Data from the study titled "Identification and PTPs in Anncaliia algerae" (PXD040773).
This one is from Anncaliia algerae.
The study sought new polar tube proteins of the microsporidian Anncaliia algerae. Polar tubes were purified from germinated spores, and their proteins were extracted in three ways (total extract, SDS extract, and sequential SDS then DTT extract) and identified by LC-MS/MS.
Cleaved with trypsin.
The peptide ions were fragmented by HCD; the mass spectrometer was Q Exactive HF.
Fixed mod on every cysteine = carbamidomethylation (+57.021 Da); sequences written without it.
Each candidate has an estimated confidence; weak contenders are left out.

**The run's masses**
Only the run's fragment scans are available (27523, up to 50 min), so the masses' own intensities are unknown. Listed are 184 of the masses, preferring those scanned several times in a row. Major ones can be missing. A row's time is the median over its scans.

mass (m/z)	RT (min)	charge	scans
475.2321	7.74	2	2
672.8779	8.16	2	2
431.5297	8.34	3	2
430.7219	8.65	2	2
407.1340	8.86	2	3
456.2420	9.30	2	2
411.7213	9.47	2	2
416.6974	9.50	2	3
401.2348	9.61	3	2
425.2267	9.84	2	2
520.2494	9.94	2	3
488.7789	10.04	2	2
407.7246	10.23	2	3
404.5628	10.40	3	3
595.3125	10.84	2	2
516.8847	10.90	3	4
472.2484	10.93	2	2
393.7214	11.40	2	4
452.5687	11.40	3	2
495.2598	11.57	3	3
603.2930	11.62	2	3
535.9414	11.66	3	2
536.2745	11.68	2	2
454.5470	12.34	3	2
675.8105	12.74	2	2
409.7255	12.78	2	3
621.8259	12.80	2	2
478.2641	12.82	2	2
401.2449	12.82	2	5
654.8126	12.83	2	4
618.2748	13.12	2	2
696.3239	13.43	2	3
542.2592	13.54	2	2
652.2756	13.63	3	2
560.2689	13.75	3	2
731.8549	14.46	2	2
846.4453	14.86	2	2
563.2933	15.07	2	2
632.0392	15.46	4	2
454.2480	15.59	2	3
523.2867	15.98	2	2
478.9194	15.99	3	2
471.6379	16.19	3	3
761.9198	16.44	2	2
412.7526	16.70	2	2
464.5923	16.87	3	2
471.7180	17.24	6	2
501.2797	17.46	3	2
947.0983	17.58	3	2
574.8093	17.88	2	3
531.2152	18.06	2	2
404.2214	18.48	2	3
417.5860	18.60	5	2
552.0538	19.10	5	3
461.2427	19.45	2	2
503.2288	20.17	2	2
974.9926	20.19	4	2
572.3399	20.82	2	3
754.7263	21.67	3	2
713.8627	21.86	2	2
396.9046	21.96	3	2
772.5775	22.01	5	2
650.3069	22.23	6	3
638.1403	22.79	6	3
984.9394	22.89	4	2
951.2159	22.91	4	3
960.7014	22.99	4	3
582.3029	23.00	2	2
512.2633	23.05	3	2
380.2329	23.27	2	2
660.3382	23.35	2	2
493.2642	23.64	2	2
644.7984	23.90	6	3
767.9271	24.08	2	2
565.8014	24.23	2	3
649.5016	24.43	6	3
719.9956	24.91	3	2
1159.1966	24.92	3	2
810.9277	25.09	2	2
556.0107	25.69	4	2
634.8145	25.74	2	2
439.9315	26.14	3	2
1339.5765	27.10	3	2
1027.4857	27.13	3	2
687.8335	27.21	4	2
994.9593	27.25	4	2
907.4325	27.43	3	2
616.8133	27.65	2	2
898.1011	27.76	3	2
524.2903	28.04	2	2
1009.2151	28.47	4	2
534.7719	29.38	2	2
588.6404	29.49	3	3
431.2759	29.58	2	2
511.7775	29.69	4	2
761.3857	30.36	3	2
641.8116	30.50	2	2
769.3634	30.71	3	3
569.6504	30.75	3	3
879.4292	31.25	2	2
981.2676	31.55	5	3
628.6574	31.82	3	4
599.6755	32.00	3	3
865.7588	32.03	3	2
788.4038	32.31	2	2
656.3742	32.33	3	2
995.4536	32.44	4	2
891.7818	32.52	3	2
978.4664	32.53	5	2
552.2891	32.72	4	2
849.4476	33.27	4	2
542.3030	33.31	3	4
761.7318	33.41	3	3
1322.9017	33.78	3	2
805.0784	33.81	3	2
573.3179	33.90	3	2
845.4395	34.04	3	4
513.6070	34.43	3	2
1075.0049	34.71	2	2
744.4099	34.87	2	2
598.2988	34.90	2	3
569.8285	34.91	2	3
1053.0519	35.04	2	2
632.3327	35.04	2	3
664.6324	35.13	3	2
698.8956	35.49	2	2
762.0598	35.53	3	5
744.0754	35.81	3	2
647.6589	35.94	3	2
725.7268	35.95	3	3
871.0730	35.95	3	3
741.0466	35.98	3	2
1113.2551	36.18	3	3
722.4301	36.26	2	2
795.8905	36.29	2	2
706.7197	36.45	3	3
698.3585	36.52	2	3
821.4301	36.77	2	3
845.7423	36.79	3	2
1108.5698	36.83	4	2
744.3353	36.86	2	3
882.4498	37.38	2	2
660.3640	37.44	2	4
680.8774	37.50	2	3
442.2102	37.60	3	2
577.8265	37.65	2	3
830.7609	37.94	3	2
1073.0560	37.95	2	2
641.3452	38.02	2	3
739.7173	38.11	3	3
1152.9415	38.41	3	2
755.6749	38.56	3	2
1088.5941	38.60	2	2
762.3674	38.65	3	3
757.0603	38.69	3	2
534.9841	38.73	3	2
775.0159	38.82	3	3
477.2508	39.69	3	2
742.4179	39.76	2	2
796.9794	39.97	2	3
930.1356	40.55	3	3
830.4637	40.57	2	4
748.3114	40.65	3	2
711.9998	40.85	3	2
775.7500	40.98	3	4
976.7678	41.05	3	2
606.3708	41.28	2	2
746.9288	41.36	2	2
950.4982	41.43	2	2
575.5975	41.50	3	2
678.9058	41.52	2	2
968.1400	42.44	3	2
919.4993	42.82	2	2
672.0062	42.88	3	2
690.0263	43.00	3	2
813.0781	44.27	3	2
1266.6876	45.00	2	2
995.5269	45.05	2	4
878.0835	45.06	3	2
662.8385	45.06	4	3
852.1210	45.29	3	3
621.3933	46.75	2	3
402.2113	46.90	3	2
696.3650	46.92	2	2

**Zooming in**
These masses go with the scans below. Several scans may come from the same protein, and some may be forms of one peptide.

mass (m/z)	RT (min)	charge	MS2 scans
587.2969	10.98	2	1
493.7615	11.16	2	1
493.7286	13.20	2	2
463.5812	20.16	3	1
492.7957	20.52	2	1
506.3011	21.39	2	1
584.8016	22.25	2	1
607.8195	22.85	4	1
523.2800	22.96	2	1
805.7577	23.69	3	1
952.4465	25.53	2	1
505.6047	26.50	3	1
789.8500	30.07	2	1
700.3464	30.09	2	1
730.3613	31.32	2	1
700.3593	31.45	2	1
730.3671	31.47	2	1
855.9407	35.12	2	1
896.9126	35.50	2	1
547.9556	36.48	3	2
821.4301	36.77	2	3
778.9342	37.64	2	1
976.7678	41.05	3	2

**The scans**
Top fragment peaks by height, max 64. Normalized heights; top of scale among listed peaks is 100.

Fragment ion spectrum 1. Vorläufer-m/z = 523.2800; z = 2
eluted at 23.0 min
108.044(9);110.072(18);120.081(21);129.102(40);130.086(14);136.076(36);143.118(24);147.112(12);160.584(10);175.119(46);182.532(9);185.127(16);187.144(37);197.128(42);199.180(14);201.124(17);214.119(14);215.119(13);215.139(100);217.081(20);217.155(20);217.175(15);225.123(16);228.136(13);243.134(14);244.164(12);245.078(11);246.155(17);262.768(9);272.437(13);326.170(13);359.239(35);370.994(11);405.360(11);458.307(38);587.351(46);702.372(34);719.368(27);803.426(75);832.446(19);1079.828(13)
Peaks accounted for:
* 175.12 = y(1) +R
* 246.16 = y(2) +A
* 359.24 = y(3) +L
* 458.31 = y(4) +V
* 587.35 = y(5) +E
* 702.37 = y(6) +D
* 803.43 = y(7) +T
* 243.13 = b(2) +EI
* 225.12 = b(2)-H2O
* 326.17 = b(3)-H2O
* 215.14 = a(2)
* 185.13 = int LA
* 217.08 = int TD
* 245.08 = int DE
Proposed sequence: EITDEVLAR, high

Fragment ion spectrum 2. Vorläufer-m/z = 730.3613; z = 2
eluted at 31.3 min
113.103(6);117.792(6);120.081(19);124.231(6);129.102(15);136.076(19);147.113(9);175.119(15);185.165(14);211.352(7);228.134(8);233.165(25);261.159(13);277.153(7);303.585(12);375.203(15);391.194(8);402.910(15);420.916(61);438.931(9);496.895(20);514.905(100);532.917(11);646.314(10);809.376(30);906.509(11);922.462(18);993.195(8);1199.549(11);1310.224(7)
Peaks accounted for:
* 175.12 = y(1) +R
* 646.31 = y(5)
* 809.38 = y(6) +Y
* 922.46 = y(7) +L
* 261.16 = b(2) +LF
* 375.20 = b(3) +N
* 233.17 = a(2)
* 391.19 = int NYL
* 120.08 = immonium F
* 136.08 = immonium Y
Proposed sequence: LFNYLYVENER, high

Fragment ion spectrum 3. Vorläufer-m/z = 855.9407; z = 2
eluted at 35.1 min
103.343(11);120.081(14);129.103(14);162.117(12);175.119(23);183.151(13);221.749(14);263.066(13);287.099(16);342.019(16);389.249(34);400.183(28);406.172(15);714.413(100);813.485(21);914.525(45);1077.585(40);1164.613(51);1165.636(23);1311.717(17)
Peaks accounted for:
* 175.12 = y(1) +R
* 389.25 = y(3) +TL
* 714.41 = y(6) +PID
* 813.49 = y(7) +V
* 914.53 = y(8) +T
* 1077.59 = y(9) +Y
* 1164.61 = y(10) +S
* 1311.72 = y(11) +F
* 400.18 = b(4)
* 287.10 = int GND
* 120.08 = immonium F
Proposed sequence: IGNDFSYTVPIDTLR, high

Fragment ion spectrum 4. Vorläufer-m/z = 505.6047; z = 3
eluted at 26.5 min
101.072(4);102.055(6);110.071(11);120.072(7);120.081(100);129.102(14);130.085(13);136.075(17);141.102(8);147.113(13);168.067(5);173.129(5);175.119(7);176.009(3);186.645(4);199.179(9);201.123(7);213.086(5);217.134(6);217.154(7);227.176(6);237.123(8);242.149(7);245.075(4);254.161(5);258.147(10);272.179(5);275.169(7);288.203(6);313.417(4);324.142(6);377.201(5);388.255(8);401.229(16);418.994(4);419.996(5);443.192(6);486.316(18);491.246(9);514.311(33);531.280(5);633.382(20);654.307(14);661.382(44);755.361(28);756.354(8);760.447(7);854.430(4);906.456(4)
Peaks accounted for:
* 147.11 = y(1) +K
* 377.20 = y(3) +TE
* 491.25 = y(4) +N
* 654.31 = y(5) +Y
* 755.36 = y(6) +T
* 854.43 = y(7) +V
* 254.16 = b(2) +RP
* 401.23 = b(3) +F
* 514.31 = b(4) +I
* 661.38 = b(5) +F
* 760.45 = b(6) +V
* 129.10 = y(1)-H2O
* 130.09 = y(1)-NH3
* 258.15 = y(2)-H2O
* 237.12 = y(4)-H2O++
* 486.32 = a(4)
* 633.38 = a(5)
* 173.13 = int VT-CO
* 201.12 = int VT
* 102.06 = immonium E
* 120.08 = immonium F
* 136.08 = immonium Y
Proposed sequence: RPFIFVTYNTEK, high

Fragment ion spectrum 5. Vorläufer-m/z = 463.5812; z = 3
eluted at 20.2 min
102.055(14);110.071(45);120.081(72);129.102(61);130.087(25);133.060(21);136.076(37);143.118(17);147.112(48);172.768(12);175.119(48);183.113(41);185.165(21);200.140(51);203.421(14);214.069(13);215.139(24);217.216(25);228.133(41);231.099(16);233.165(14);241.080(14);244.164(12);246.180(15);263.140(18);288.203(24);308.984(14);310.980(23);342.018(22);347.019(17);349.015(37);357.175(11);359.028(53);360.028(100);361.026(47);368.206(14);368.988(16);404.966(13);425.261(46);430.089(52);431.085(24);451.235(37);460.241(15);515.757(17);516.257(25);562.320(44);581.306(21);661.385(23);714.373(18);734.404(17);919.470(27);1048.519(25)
Peaks accounted for:
* 175.12 = y(1) +R
* 288.20 = y(2) +L
* 425.26 = y(3) +H
* 562.32 = y(4) +H
* 661.39 = y(5) +V
* 919.47 = y(7) +EE
* 460.24 = y(7)++
* 1048.52 = y(8) +E
* 581.31 = y(9)++ +L
* 228.13 = b(2) +IN
* 451.24 = y(7)-H2O++
* 515.76 = y(8)-H2O++
* 516.26 = y(8)-NH3++
* 200.14 = a(2)
* 357.18 = int NLE
* 102.06 = immonium E
* 110.07 = immonium H
Proposed sequence: INLEEEVHHLR, high

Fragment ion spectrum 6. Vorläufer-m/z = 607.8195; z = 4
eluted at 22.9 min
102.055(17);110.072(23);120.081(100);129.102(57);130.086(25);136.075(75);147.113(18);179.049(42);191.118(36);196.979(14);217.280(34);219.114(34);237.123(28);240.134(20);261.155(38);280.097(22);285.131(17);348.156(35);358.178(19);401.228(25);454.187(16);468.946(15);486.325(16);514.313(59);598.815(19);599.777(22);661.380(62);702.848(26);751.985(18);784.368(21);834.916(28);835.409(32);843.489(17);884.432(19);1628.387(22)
Against scan 4, the neutral mass is about 913.46 Da heavier. The peaks in common include scan 4's b(3), b(4), b(5) and y(1).
Peaks accounted for:
* 147.11 = y(1) +K
* 261.16 = y(2) +N
* 702.85 = y(12)++
* 834.92 = y(14)++ +TY
* 884.43 = y(15)++ +V
* 401.23 = b(3) +RPF
* 514.31 = b(4) +I
* 661.38 = b(5) +F
* 129.10 = y(1)-H2O
* 130.09 = y(1)-NH3
* 843.49 = b(7)-H2O
* 102.06 = immonium E
* 120.08 = immonium F
* 136.08 = immonium Y
Proposed sequence: RPFIFVTYNTEKEKDEAVNK, fairly high

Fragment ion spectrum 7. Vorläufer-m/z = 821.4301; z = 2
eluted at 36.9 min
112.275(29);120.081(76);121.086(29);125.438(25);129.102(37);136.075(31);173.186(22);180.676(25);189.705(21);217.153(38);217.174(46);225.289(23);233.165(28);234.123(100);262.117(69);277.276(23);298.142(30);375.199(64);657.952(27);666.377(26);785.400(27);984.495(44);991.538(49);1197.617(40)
Peaks accounted for:
* 666.38 = y(5)
* 991.54 = y(8) +PID
* 262.12 = b(2) +NF
* 375.20 = b(3) +L
* 129.10 = y(1)-H2O
* 234.12 = a(2)
* 120.08 = immonium F
* 136.08 = immonium Y
Proposed sequence: NFLFEPIDLYDKK, fairly high

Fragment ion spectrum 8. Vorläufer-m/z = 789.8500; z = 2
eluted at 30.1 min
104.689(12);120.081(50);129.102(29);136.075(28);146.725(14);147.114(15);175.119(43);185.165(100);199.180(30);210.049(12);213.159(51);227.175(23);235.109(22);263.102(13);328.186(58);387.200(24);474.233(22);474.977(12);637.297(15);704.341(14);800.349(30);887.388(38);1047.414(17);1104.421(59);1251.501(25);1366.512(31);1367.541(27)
Peaks accounted for:
* 175.12 = y(1) +R
* 387.20 = y(3) +PD
* 474.23 = y(4) +S
* 637.30 = y(5) +Y
* 800.35 = y(6) +Y
* 887.39 = y(7) +S
* 1047.41 = y(8) +C
* 1104.42 = y(9) +G
* 1251.50 = y(10) +F
* 1366.51 = y(11) +D
* 213.16 = b(2) +VL
* 328.19 = b(3) +D
* 185.17 = a(2)
* 235.11 = int DF-CO
* 263.10 = int DF
* 120.08 = immonium F
* 136.08 = immonium Y
Proposed sequence: VLDFGCSYYSPDR, high

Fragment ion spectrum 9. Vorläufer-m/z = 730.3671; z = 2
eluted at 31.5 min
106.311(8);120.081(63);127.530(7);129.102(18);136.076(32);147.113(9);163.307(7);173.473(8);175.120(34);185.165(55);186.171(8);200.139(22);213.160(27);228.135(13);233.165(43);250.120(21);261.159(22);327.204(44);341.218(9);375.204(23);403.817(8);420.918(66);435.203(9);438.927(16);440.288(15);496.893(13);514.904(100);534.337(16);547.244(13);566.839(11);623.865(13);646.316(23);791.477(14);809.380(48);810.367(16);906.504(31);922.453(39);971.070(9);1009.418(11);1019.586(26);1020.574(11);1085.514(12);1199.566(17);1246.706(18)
The same precursor as scan 2 and at about the same time. Recurring here: that scan's b(2), b(3), y(1), y(5), y(6) and y(7).
Peaks accounted for:
* 175.12 = y(1) +R
* 547.24 = y(4) +ENE
* 646.32 = y(5) +V
* 809.38 = y(6) +Y
* 922.45 = y(7) +L
* 1085.51 = y(8) +Y
* 1199.57 = y(9) +N
* 261.16 = b(2) +LF
* 375.20 = b(3) +N
* 233.17 = a(2)
* 120.08 = immonium F
* 136.08 = immonium Y
Proposed sequence: LFNYLYVENER, high

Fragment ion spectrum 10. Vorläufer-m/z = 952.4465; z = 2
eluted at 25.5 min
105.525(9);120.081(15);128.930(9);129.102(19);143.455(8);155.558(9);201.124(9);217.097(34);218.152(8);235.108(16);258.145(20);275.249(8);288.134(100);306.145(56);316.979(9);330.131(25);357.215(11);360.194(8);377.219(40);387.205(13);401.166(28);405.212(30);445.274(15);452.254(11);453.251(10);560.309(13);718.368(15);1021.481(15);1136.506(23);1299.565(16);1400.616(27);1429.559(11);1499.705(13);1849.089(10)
Peaks accounted for:
* 445.27 = y(4)
* 560.31 = y(5) +D
* 718.37 = y(7) +SA
* 1021.48 = y(10) +SSE
* 1136.51 = y(11) +D
* 1299.57 = y(12) +Y
* 1400.62 = y(13) +T
* 1499.71 = y(14) +V
* 235.11 = b(2) +FS
* 306.15 = b(3) +A
* 405.21 = b(4) +V
* 129.10 = y(1)-H2O
* 217.10 = b(2)-H2O
* 288.13 = b(3)-H2O
* 387.21 = b(4)-H2O
* 377.22 = a(4)
* 201.12 = int VT
* 258.15 = int SAV
* 357.22 = int SAVV
* 120.08 = immonium F
Proposed sequence: FSAVVTYDSSESADNAIK, high

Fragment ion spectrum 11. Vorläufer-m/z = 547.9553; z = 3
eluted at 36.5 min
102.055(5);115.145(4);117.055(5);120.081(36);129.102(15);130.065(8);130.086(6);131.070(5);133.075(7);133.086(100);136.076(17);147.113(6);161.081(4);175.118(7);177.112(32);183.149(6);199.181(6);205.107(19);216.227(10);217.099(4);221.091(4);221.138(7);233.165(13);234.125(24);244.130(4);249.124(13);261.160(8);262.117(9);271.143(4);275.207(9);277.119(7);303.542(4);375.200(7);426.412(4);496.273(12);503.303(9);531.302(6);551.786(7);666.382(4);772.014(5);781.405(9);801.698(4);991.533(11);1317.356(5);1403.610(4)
The same neutral mass as scan 7, in a different charge state and at about the same time. Recurring here: that scan's b(2), b(3), y(5) and y(8).
Peaks accounted for:
* 147.11 = y(1) +K
* 275.21 = y(2) +K
* 666.38 = y(5) +LYD
* 781.41 = y(6) +D
* 991.53 = y(8) +PI
* 496.27 = y(8)++
* 262.12 = b(2) +NF
* 375.20 = b(3) +L
* 129.10 = y(1)-H2O
* 130.09 = y(1)-NH3
* 551.79 = y(9)-H2O++
* 234.13 = a(2)
* 102.06 = immonium E
* 120.08 = immonium F
* 136.08 = immonium Y
Proposed sequence: NFLFEPIDLYDKK, high

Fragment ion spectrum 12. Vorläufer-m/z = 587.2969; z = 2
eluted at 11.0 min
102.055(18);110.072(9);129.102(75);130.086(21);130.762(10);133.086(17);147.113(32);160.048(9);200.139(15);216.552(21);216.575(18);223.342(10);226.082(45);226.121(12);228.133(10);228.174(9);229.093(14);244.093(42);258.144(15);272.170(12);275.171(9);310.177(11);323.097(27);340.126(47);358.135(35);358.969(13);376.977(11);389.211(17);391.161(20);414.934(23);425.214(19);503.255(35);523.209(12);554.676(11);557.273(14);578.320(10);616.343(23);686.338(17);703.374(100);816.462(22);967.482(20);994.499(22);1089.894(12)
Peaks accounted for:
* 147.11 = y(1) +K
* 275.17 = y(2) +Q
* 389.21 = y(3) +N
* 503.26 = y(4) +N
* 616.34 = y(5) +L
* 703.37 = y(6) +S
* 816.46 = y(7) +I
* 244.09 = b(2) +EN
* 358.14 = b(3) +N
* 129.10 = y(1)-H2O
* 130.09 = y(1)-NH3
* 258.14 = y(2)-NH3
* 686.34 = y(6)-NH3
* 226.08 = b(2)-H2O
* 340.13 = b(3)-H2O
* 102.06 = a(1)
* 200.14 = int NI-CO
* 228.13 = int NI
* 229.09 = int NN
Proposed sequence: ENNISLNNQK, high

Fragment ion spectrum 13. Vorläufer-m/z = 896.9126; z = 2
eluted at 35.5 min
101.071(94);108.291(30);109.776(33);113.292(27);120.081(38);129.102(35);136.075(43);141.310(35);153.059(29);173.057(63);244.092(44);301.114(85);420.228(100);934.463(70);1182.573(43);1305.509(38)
Peaks accounted for:
* 420.23 = y(3) +CLK
* 934.46 = y(8)
* 1182.57 = y(10) +TF
* 173.06 = b(2) +GD
* 301.11 = b(3) +Q
* 129.10 = y(1)-H2O
* 244.09 = int DQ
* 101.07 = immonium Q
* 120.08 = immonium F
* 136.08 = immonium Y
Proposed sequence: GDQYFTFGDTQICLK, fairly high

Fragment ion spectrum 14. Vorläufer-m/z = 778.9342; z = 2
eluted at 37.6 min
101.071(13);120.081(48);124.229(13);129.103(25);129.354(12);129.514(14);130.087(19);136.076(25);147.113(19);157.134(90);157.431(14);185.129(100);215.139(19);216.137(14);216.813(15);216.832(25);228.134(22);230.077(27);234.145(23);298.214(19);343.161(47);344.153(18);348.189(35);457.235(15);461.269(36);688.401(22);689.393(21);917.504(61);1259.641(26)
Peaks accounted for:
* 147.11 = y(1) +K
* 234.15 = y(2) +S
* 348.19 = y(3) +N
* 461.27 = y(4) +L
* 688.40 = y(6) +NI
* 917.50 = y(8) +TQ
* 185.13 = b(2) +AI
* 298.21 = b(3) +I
* 129.10 = y(1)-H2O
* 130.09 = y(1)-NH3
* 216.14 = y(2)-H2O
* 157.13 = a(2)
* 215.14 = int IT
* 228.13 = int IN
* 230.08 = int ND
* 343.16 = int IND
* 101.07 = immonium Q
Proposed sequence: AIINDITQNILNSK, high

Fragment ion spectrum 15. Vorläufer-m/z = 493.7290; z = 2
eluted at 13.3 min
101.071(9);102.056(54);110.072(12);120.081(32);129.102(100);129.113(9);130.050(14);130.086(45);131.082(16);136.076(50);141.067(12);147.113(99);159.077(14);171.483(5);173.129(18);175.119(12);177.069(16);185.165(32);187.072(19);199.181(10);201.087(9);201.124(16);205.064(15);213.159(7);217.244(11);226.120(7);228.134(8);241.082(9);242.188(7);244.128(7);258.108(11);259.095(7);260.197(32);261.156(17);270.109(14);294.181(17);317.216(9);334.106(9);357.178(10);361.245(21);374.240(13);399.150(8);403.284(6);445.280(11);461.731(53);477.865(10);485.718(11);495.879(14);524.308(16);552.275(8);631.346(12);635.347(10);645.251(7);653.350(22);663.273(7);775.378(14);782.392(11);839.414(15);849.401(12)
Peaks accounted for:
* 147.11 = y(1) +K
* 260.20 = y(2) +L
* 361.25 = y(3) +T
* 524.31 = y(4) +Y
* 653.35 = y(5) +E
* 782.39 = y(6) +E
* 839.41 = y(7) +G
* 205.06 = b(2) +M(ox)G
* 334.11 = b(3) +E
* 129.10 = y(1)-H2O
* 130.09 = y(1)-NH3
* 242.19 = y(2)-H2O
* 141.07 = b(2)-CH4SO
* 270.11 = b(3)-CH4SO
* 399.15 = b(4)-CH4SO
* 177.07 = a(2)
* 461.73 = precursor-CH4SO++
* 102.06 = immonium E
* 136.08 = immonium Y
Proposed sequence: M(ox)GEEYTLK, high

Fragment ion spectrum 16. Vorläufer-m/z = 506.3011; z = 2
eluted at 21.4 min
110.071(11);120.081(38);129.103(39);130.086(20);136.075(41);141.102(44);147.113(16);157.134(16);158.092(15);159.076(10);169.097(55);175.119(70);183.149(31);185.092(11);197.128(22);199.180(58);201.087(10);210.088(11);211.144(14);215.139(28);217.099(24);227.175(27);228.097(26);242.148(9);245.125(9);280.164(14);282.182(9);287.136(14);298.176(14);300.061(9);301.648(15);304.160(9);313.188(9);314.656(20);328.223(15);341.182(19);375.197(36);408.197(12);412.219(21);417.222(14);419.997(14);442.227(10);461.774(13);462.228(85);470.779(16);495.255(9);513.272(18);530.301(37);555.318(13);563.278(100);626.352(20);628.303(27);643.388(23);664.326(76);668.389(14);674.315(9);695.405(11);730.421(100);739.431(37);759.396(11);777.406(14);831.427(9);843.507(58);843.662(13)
Peaks accounted for:
* 175.12 = y(1) +R
* 417.22 = y(3) +NQ
* 530.30 = y(4) +I
* 643.39 = y(5) +L
* 730.42 = y(6) +S
* 843.51 = y(7) +L
* 470.78 = y(8)++ +P
* 169.10 = b(2) +AP
* 282.18 = b(3) +L
* 158.09 = y(1)-NH3
* 513.27 = y(4)-NH3
* 461.77 = y(8)-H2O++
* 141.10 = a(2)
* 280.16 = int PLS-H2O
* 298.18 = int PLS
Proposed sequence: APLSLINQR, high

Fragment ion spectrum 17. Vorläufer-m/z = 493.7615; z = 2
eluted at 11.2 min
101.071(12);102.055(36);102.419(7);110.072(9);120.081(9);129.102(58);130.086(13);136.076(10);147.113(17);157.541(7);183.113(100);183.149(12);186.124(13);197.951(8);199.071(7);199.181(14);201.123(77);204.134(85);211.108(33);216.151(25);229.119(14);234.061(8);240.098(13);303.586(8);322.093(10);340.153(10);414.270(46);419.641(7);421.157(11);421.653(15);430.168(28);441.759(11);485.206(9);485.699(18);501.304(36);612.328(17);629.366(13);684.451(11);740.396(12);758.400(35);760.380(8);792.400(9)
Peaks accounted for:
* 147.11 = y(1) +K
* 204.13 = y(2) +G
* 414.27 = y(4) +PI
* 501.30 = y(5) +S
* 629.37 = y(6) +Q
* 758.40 = y(7) +E
* 229.12 = b(2) +EV
* 129.10 = y(1)-H2O
* 130.09 = y(1)-NH3
* 186.12 = y(2)-H2O
* 612.33 = y(6)-NH3
* 740.40 = y(7)-H2O
* 211.11 = b(2)-H2O
* 340.15 = b(3)-H2O
* 102.06 = a(1)
* 201.12 = a(2)
* 101.07 = immonium Q
Proposed sequence: EVEQSPIGK, high

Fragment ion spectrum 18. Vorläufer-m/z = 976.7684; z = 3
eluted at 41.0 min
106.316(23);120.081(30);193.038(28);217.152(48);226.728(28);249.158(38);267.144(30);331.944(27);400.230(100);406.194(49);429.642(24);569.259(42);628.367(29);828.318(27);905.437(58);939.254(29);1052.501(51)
Peaks accounted for:
* 400.23 = y(3) +PQR
* 905.44 = y(7)
* 1052.50 = y(8) +F
* 406.19 = b(3) +IYE
* 569.26 = b(4) +Y
* 249.16 = a(2)
* 120.08 = immonium F
Proposed sequence: IYEYICNLEECNQFFYDNLPQR, low

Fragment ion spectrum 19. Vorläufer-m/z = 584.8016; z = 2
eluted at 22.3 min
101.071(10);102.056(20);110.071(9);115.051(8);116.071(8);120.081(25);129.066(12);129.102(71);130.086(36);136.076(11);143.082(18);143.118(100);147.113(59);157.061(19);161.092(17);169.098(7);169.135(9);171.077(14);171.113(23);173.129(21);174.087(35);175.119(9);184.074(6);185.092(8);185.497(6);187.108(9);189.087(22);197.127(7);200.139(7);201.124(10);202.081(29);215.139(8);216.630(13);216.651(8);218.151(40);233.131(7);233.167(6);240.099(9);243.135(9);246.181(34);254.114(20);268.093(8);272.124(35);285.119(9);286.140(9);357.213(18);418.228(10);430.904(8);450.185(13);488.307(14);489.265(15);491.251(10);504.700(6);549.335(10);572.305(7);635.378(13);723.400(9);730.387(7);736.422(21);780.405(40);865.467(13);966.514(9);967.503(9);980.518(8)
Peaks accounted for:
* 147.11 = y(1) +K
* 246.18 = y(2) +V
* 488.31 = y(4) +LE
* 635.38 = y(5) +F
* 736.42 = y(6) +T
* 865.47 = y(7) +E
* 966.51 = y(8) +T
* 202.08 = b(2) +NS
* 129.10 = y(1)-H2O
* 130.09 = y(1)-NH3
* 357.21 = y(3)-H2O
* 184.07 = b(2)-H2O
* 285.12 = b(3)-H2O
* 174.09 = a(2)
* 491.25 = int ETFL
* 102.06 = immonium E
* 120.08 = immonium F
Proposed sequence: NSTETFLEVK picked at isotope +1, high

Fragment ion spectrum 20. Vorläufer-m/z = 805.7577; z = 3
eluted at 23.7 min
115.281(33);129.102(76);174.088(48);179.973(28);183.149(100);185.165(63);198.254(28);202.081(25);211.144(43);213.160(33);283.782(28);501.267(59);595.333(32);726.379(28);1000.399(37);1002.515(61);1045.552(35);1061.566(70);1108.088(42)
Peaks accounted for:
* 501.27 = y(4)
* 1061.57 = y(9)
* 595.33 = y(10)++ +K
* 1002.52 = y(17)++
* 202.08 = b(2) +NS
* 726.38 = b(13)++
* 129.10 = y(1)-H2O
* 174.09 = a(2)
Proposed sequence: NSPIMINDLEVKPTYAKPEQK, fairly high

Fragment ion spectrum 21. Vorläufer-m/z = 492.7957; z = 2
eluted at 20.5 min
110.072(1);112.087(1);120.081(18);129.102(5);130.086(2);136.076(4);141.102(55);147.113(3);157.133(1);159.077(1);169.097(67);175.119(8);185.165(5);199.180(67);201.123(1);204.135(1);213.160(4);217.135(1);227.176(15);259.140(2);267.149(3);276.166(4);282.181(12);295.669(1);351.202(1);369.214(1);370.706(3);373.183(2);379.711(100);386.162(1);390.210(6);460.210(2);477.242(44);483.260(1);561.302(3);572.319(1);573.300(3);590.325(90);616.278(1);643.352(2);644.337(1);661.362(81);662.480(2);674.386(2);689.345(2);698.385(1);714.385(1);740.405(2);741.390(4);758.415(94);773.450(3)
Peaks accounted for:
* 175.12 = y(1) +R
* 276.17 = y(2) +T
* 390.21 = y(3) +N
* 477.24 = y(4) +S
* 590.33 = y(5) +L
* 295.67 = y(5)++
* 661.36 = y(6) +A
* 758.42 = y(7) +P
* 379.71 = y(7)++
* 227.18 = b(2) +LL
* 259.14 = y(2)-NH3
* 373.18 = y(3)-NH3
* 460.21 = y(4)-NH3
* 572.32 = y(5)-H2O
* 573.30 = y(5)-NH3
* 643.35 = y(6)-H2O
* 644.34 = y(6)-NH3
* 740.41 = y(7)-H2O
* 741.39 = y(7)-NH3
* 370.71 = y(7)-H2O++
* 199.18 = a(2)
* 141.10 = int PA-CO
* 169.10 = int PA
* 201.12 = int LS
* 282.18 = int LPA
* 369.21 = int PALS
* 483.26 = int PALSN
* 112.09 = immonium R-NH3
Proposed sequence: LLPALSNTR, high

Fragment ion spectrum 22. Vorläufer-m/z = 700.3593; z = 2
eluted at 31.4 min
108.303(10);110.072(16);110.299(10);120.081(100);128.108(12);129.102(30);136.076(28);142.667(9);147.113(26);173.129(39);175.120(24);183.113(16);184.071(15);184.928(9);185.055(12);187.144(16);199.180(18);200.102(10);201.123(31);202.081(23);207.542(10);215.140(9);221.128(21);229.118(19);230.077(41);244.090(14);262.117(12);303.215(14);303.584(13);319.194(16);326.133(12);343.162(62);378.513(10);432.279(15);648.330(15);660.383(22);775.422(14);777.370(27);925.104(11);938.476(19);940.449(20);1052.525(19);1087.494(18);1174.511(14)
Peaks accounted for:
* 147.11 = y(1) +K
* 319.19 = y(3) +TA
* 432.28 = y(4) +L
* 660.38 = y(6) +ID
* 775.42 = y(7) +D
* 938.48 = y(8) +Y
* 1052.53 = y(9) +N
* 201.12 = b(2) +VT
* 129.10 = y(1)-H2O
* 183.11 = b(2)-H2O
* 173.13 = a(2)
* 120.08 = immonium F
* 136.08 = immonium Y
Proposed sequence: VTFNYDIDLTAK, high

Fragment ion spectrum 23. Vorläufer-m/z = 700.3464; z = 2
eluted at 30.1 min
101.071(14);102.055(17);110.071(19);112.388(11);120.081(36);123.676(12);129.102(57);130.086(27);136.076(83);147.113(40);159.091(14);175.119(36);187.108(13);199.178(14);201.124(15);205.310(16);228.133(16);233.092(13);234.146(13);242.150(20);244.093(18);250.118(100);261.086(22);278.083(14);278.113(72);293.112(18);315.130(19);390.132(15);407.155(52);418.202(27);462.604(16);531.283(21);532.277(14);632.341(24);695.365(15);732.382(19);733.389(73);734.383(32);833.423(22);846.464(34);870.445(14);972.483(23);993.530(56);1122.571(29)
Peaks accounted for:
* 175.12 = y(1) +R
* 418.20 = y(4) +GEG
* 531.28 = y(5) +I
* 632.34 = y(6) +T
* 733.39 = y(7) +T
* 846.46 = y(8) +I
* 993.53 = y(9) +F
* 1122.57 = y(10) +E
* 278.11 = b(2) +NY
* 407.16 = b(3) +E
* 261.09 = b(2)-NH3
* 390.13 = b(3)-NH3
* 250.12 = a(2)
* 244.09 = int GEG
* 293.11 = int YE
* 102.06 = immonium E
* 120.08 = immonium F
* 136.08 = immonium Y
Proposed sequence: NYEFITTIGEGR, high

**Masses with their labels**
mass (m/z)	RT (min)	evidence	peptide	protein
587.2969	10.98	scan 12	ENNISLNNQK	Calponin-homology (CH) domain-containing protein (A0A059EWM5)
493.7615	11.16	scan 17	EVEQSPIGK	Uncharacterized protein (A0A059F1B0)
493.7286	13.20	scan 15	M(ox)GEEYTLK	RRM domain-containing protein (A0A059EZA8)
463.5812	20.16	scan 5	INLEEEVHHLR	Calponin-homology (CH) domain-containing protein (A0A059EWM5)
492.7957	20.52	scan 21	LLPALSNTR	RRM domain-containing protein (A0A059EZA8)
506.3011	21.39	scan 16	APLSLINQR	Tyrosine--tRNA ligase (A0A059F0Q4)
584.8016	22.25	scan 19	NSTETFLEVK picked at isotope +1	Serine/threonine protein kinase (A0A059F3T2)
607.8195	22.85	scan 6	RPFIFVTYNTEKEKDEAVNK	RRM domain-containing protein (A0A059EZA8)
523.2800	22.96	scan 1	EITDEVLAR	PWWP domain-containing protein (A0A059F291)
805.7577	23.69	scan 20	NSPIMINDLEVKPTYAKPEQK	RRM domain-containing protein (A0A059EZA8)
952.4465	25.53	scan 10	FSAVVTYDSSESADNAIK	RRM domain-containing protein (A0A059EZA8)
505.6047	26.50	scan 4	RPFIFVTYNTEK	RRM domain-containing protein (A0A059EZA8)
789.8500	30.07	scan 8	VLDFGCSYYSPDR	Serine/threonine protein kinase (A0A059F3T2)
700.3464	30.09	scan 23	NYEFITTIGEGR	Serine/threonine protein kinase (A0A059F3T2)
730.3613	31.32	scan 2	LFNYLYVENER	Serine/threonine protein kinase (A0A059F3T2)
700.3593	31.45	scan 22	VTFNYDIDLTAK	Calponin-homology (CH) domain-containing protein (A0A059EWM5)
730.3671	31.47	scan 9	LFNYLYVENER	Serine/threonine protein kinase (A0A059F3T2)
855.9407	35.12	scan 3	IGNDFSYTVPIDTLR	Calponin-homology (CH) domain-containing protein (A0A059EWM5)
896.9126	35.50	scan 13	GDQYFTFGDTQICLK	Calponin-homology (CH) domain-containing protein (A0A059EWM5)
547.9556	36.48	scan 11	NFLFEPIDLYDKK	Calponin-homology (CH) domain-containing protein (A0A059EWM5)
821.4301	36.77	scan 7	NFLFEPIDLYDKK	Calponin-homology (CH) domain-containing protein (A0A059EWM5)
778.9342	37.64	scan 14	AIINDITQNILNSK	PWWP domain-containing protein (A0A059F291)
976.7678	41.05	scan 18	IYEYICNLEECNQFFYDNLPQR (uncertain)	Calponin-homology (CH) domain-containing protein (A0A059EWM5), if the peptide is right

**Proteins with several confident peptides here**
- Scans 1 and 14: 2 peptides of PWWP domain-containing protein (H312_01537, A0A059F291). These scans cover residues 27-35 and 206-219 of its 344 residues.
- Scans 2, 8, 9, 19 and 23: 4 peptides of Serine/threonine protein kinase (H312_00807, A0A059F3T2). These scans cover residues 11-22, 48-58, 154-166 and 223-232 of its 279 residues.
- Scans 3, 5, 7, 11, 12, 13 and 22: 6 peptides of Calponin-homology (CH) domain-containing protein (H312_03170, A0A059EWM5). These scans cover residues 16-30, 115-127, 174-183, 331-341, 502-513 and 628-642 of its 654 residues. Scan 18 may belong here too.
- Scans 4, 6, 10, 15, 20 and 21: 6 peptides of RRM domain-containing protein (H312_02562, A0A059EZA8). These scans cover residues 24-62, 112-131 and 137-153 of its 165 residues.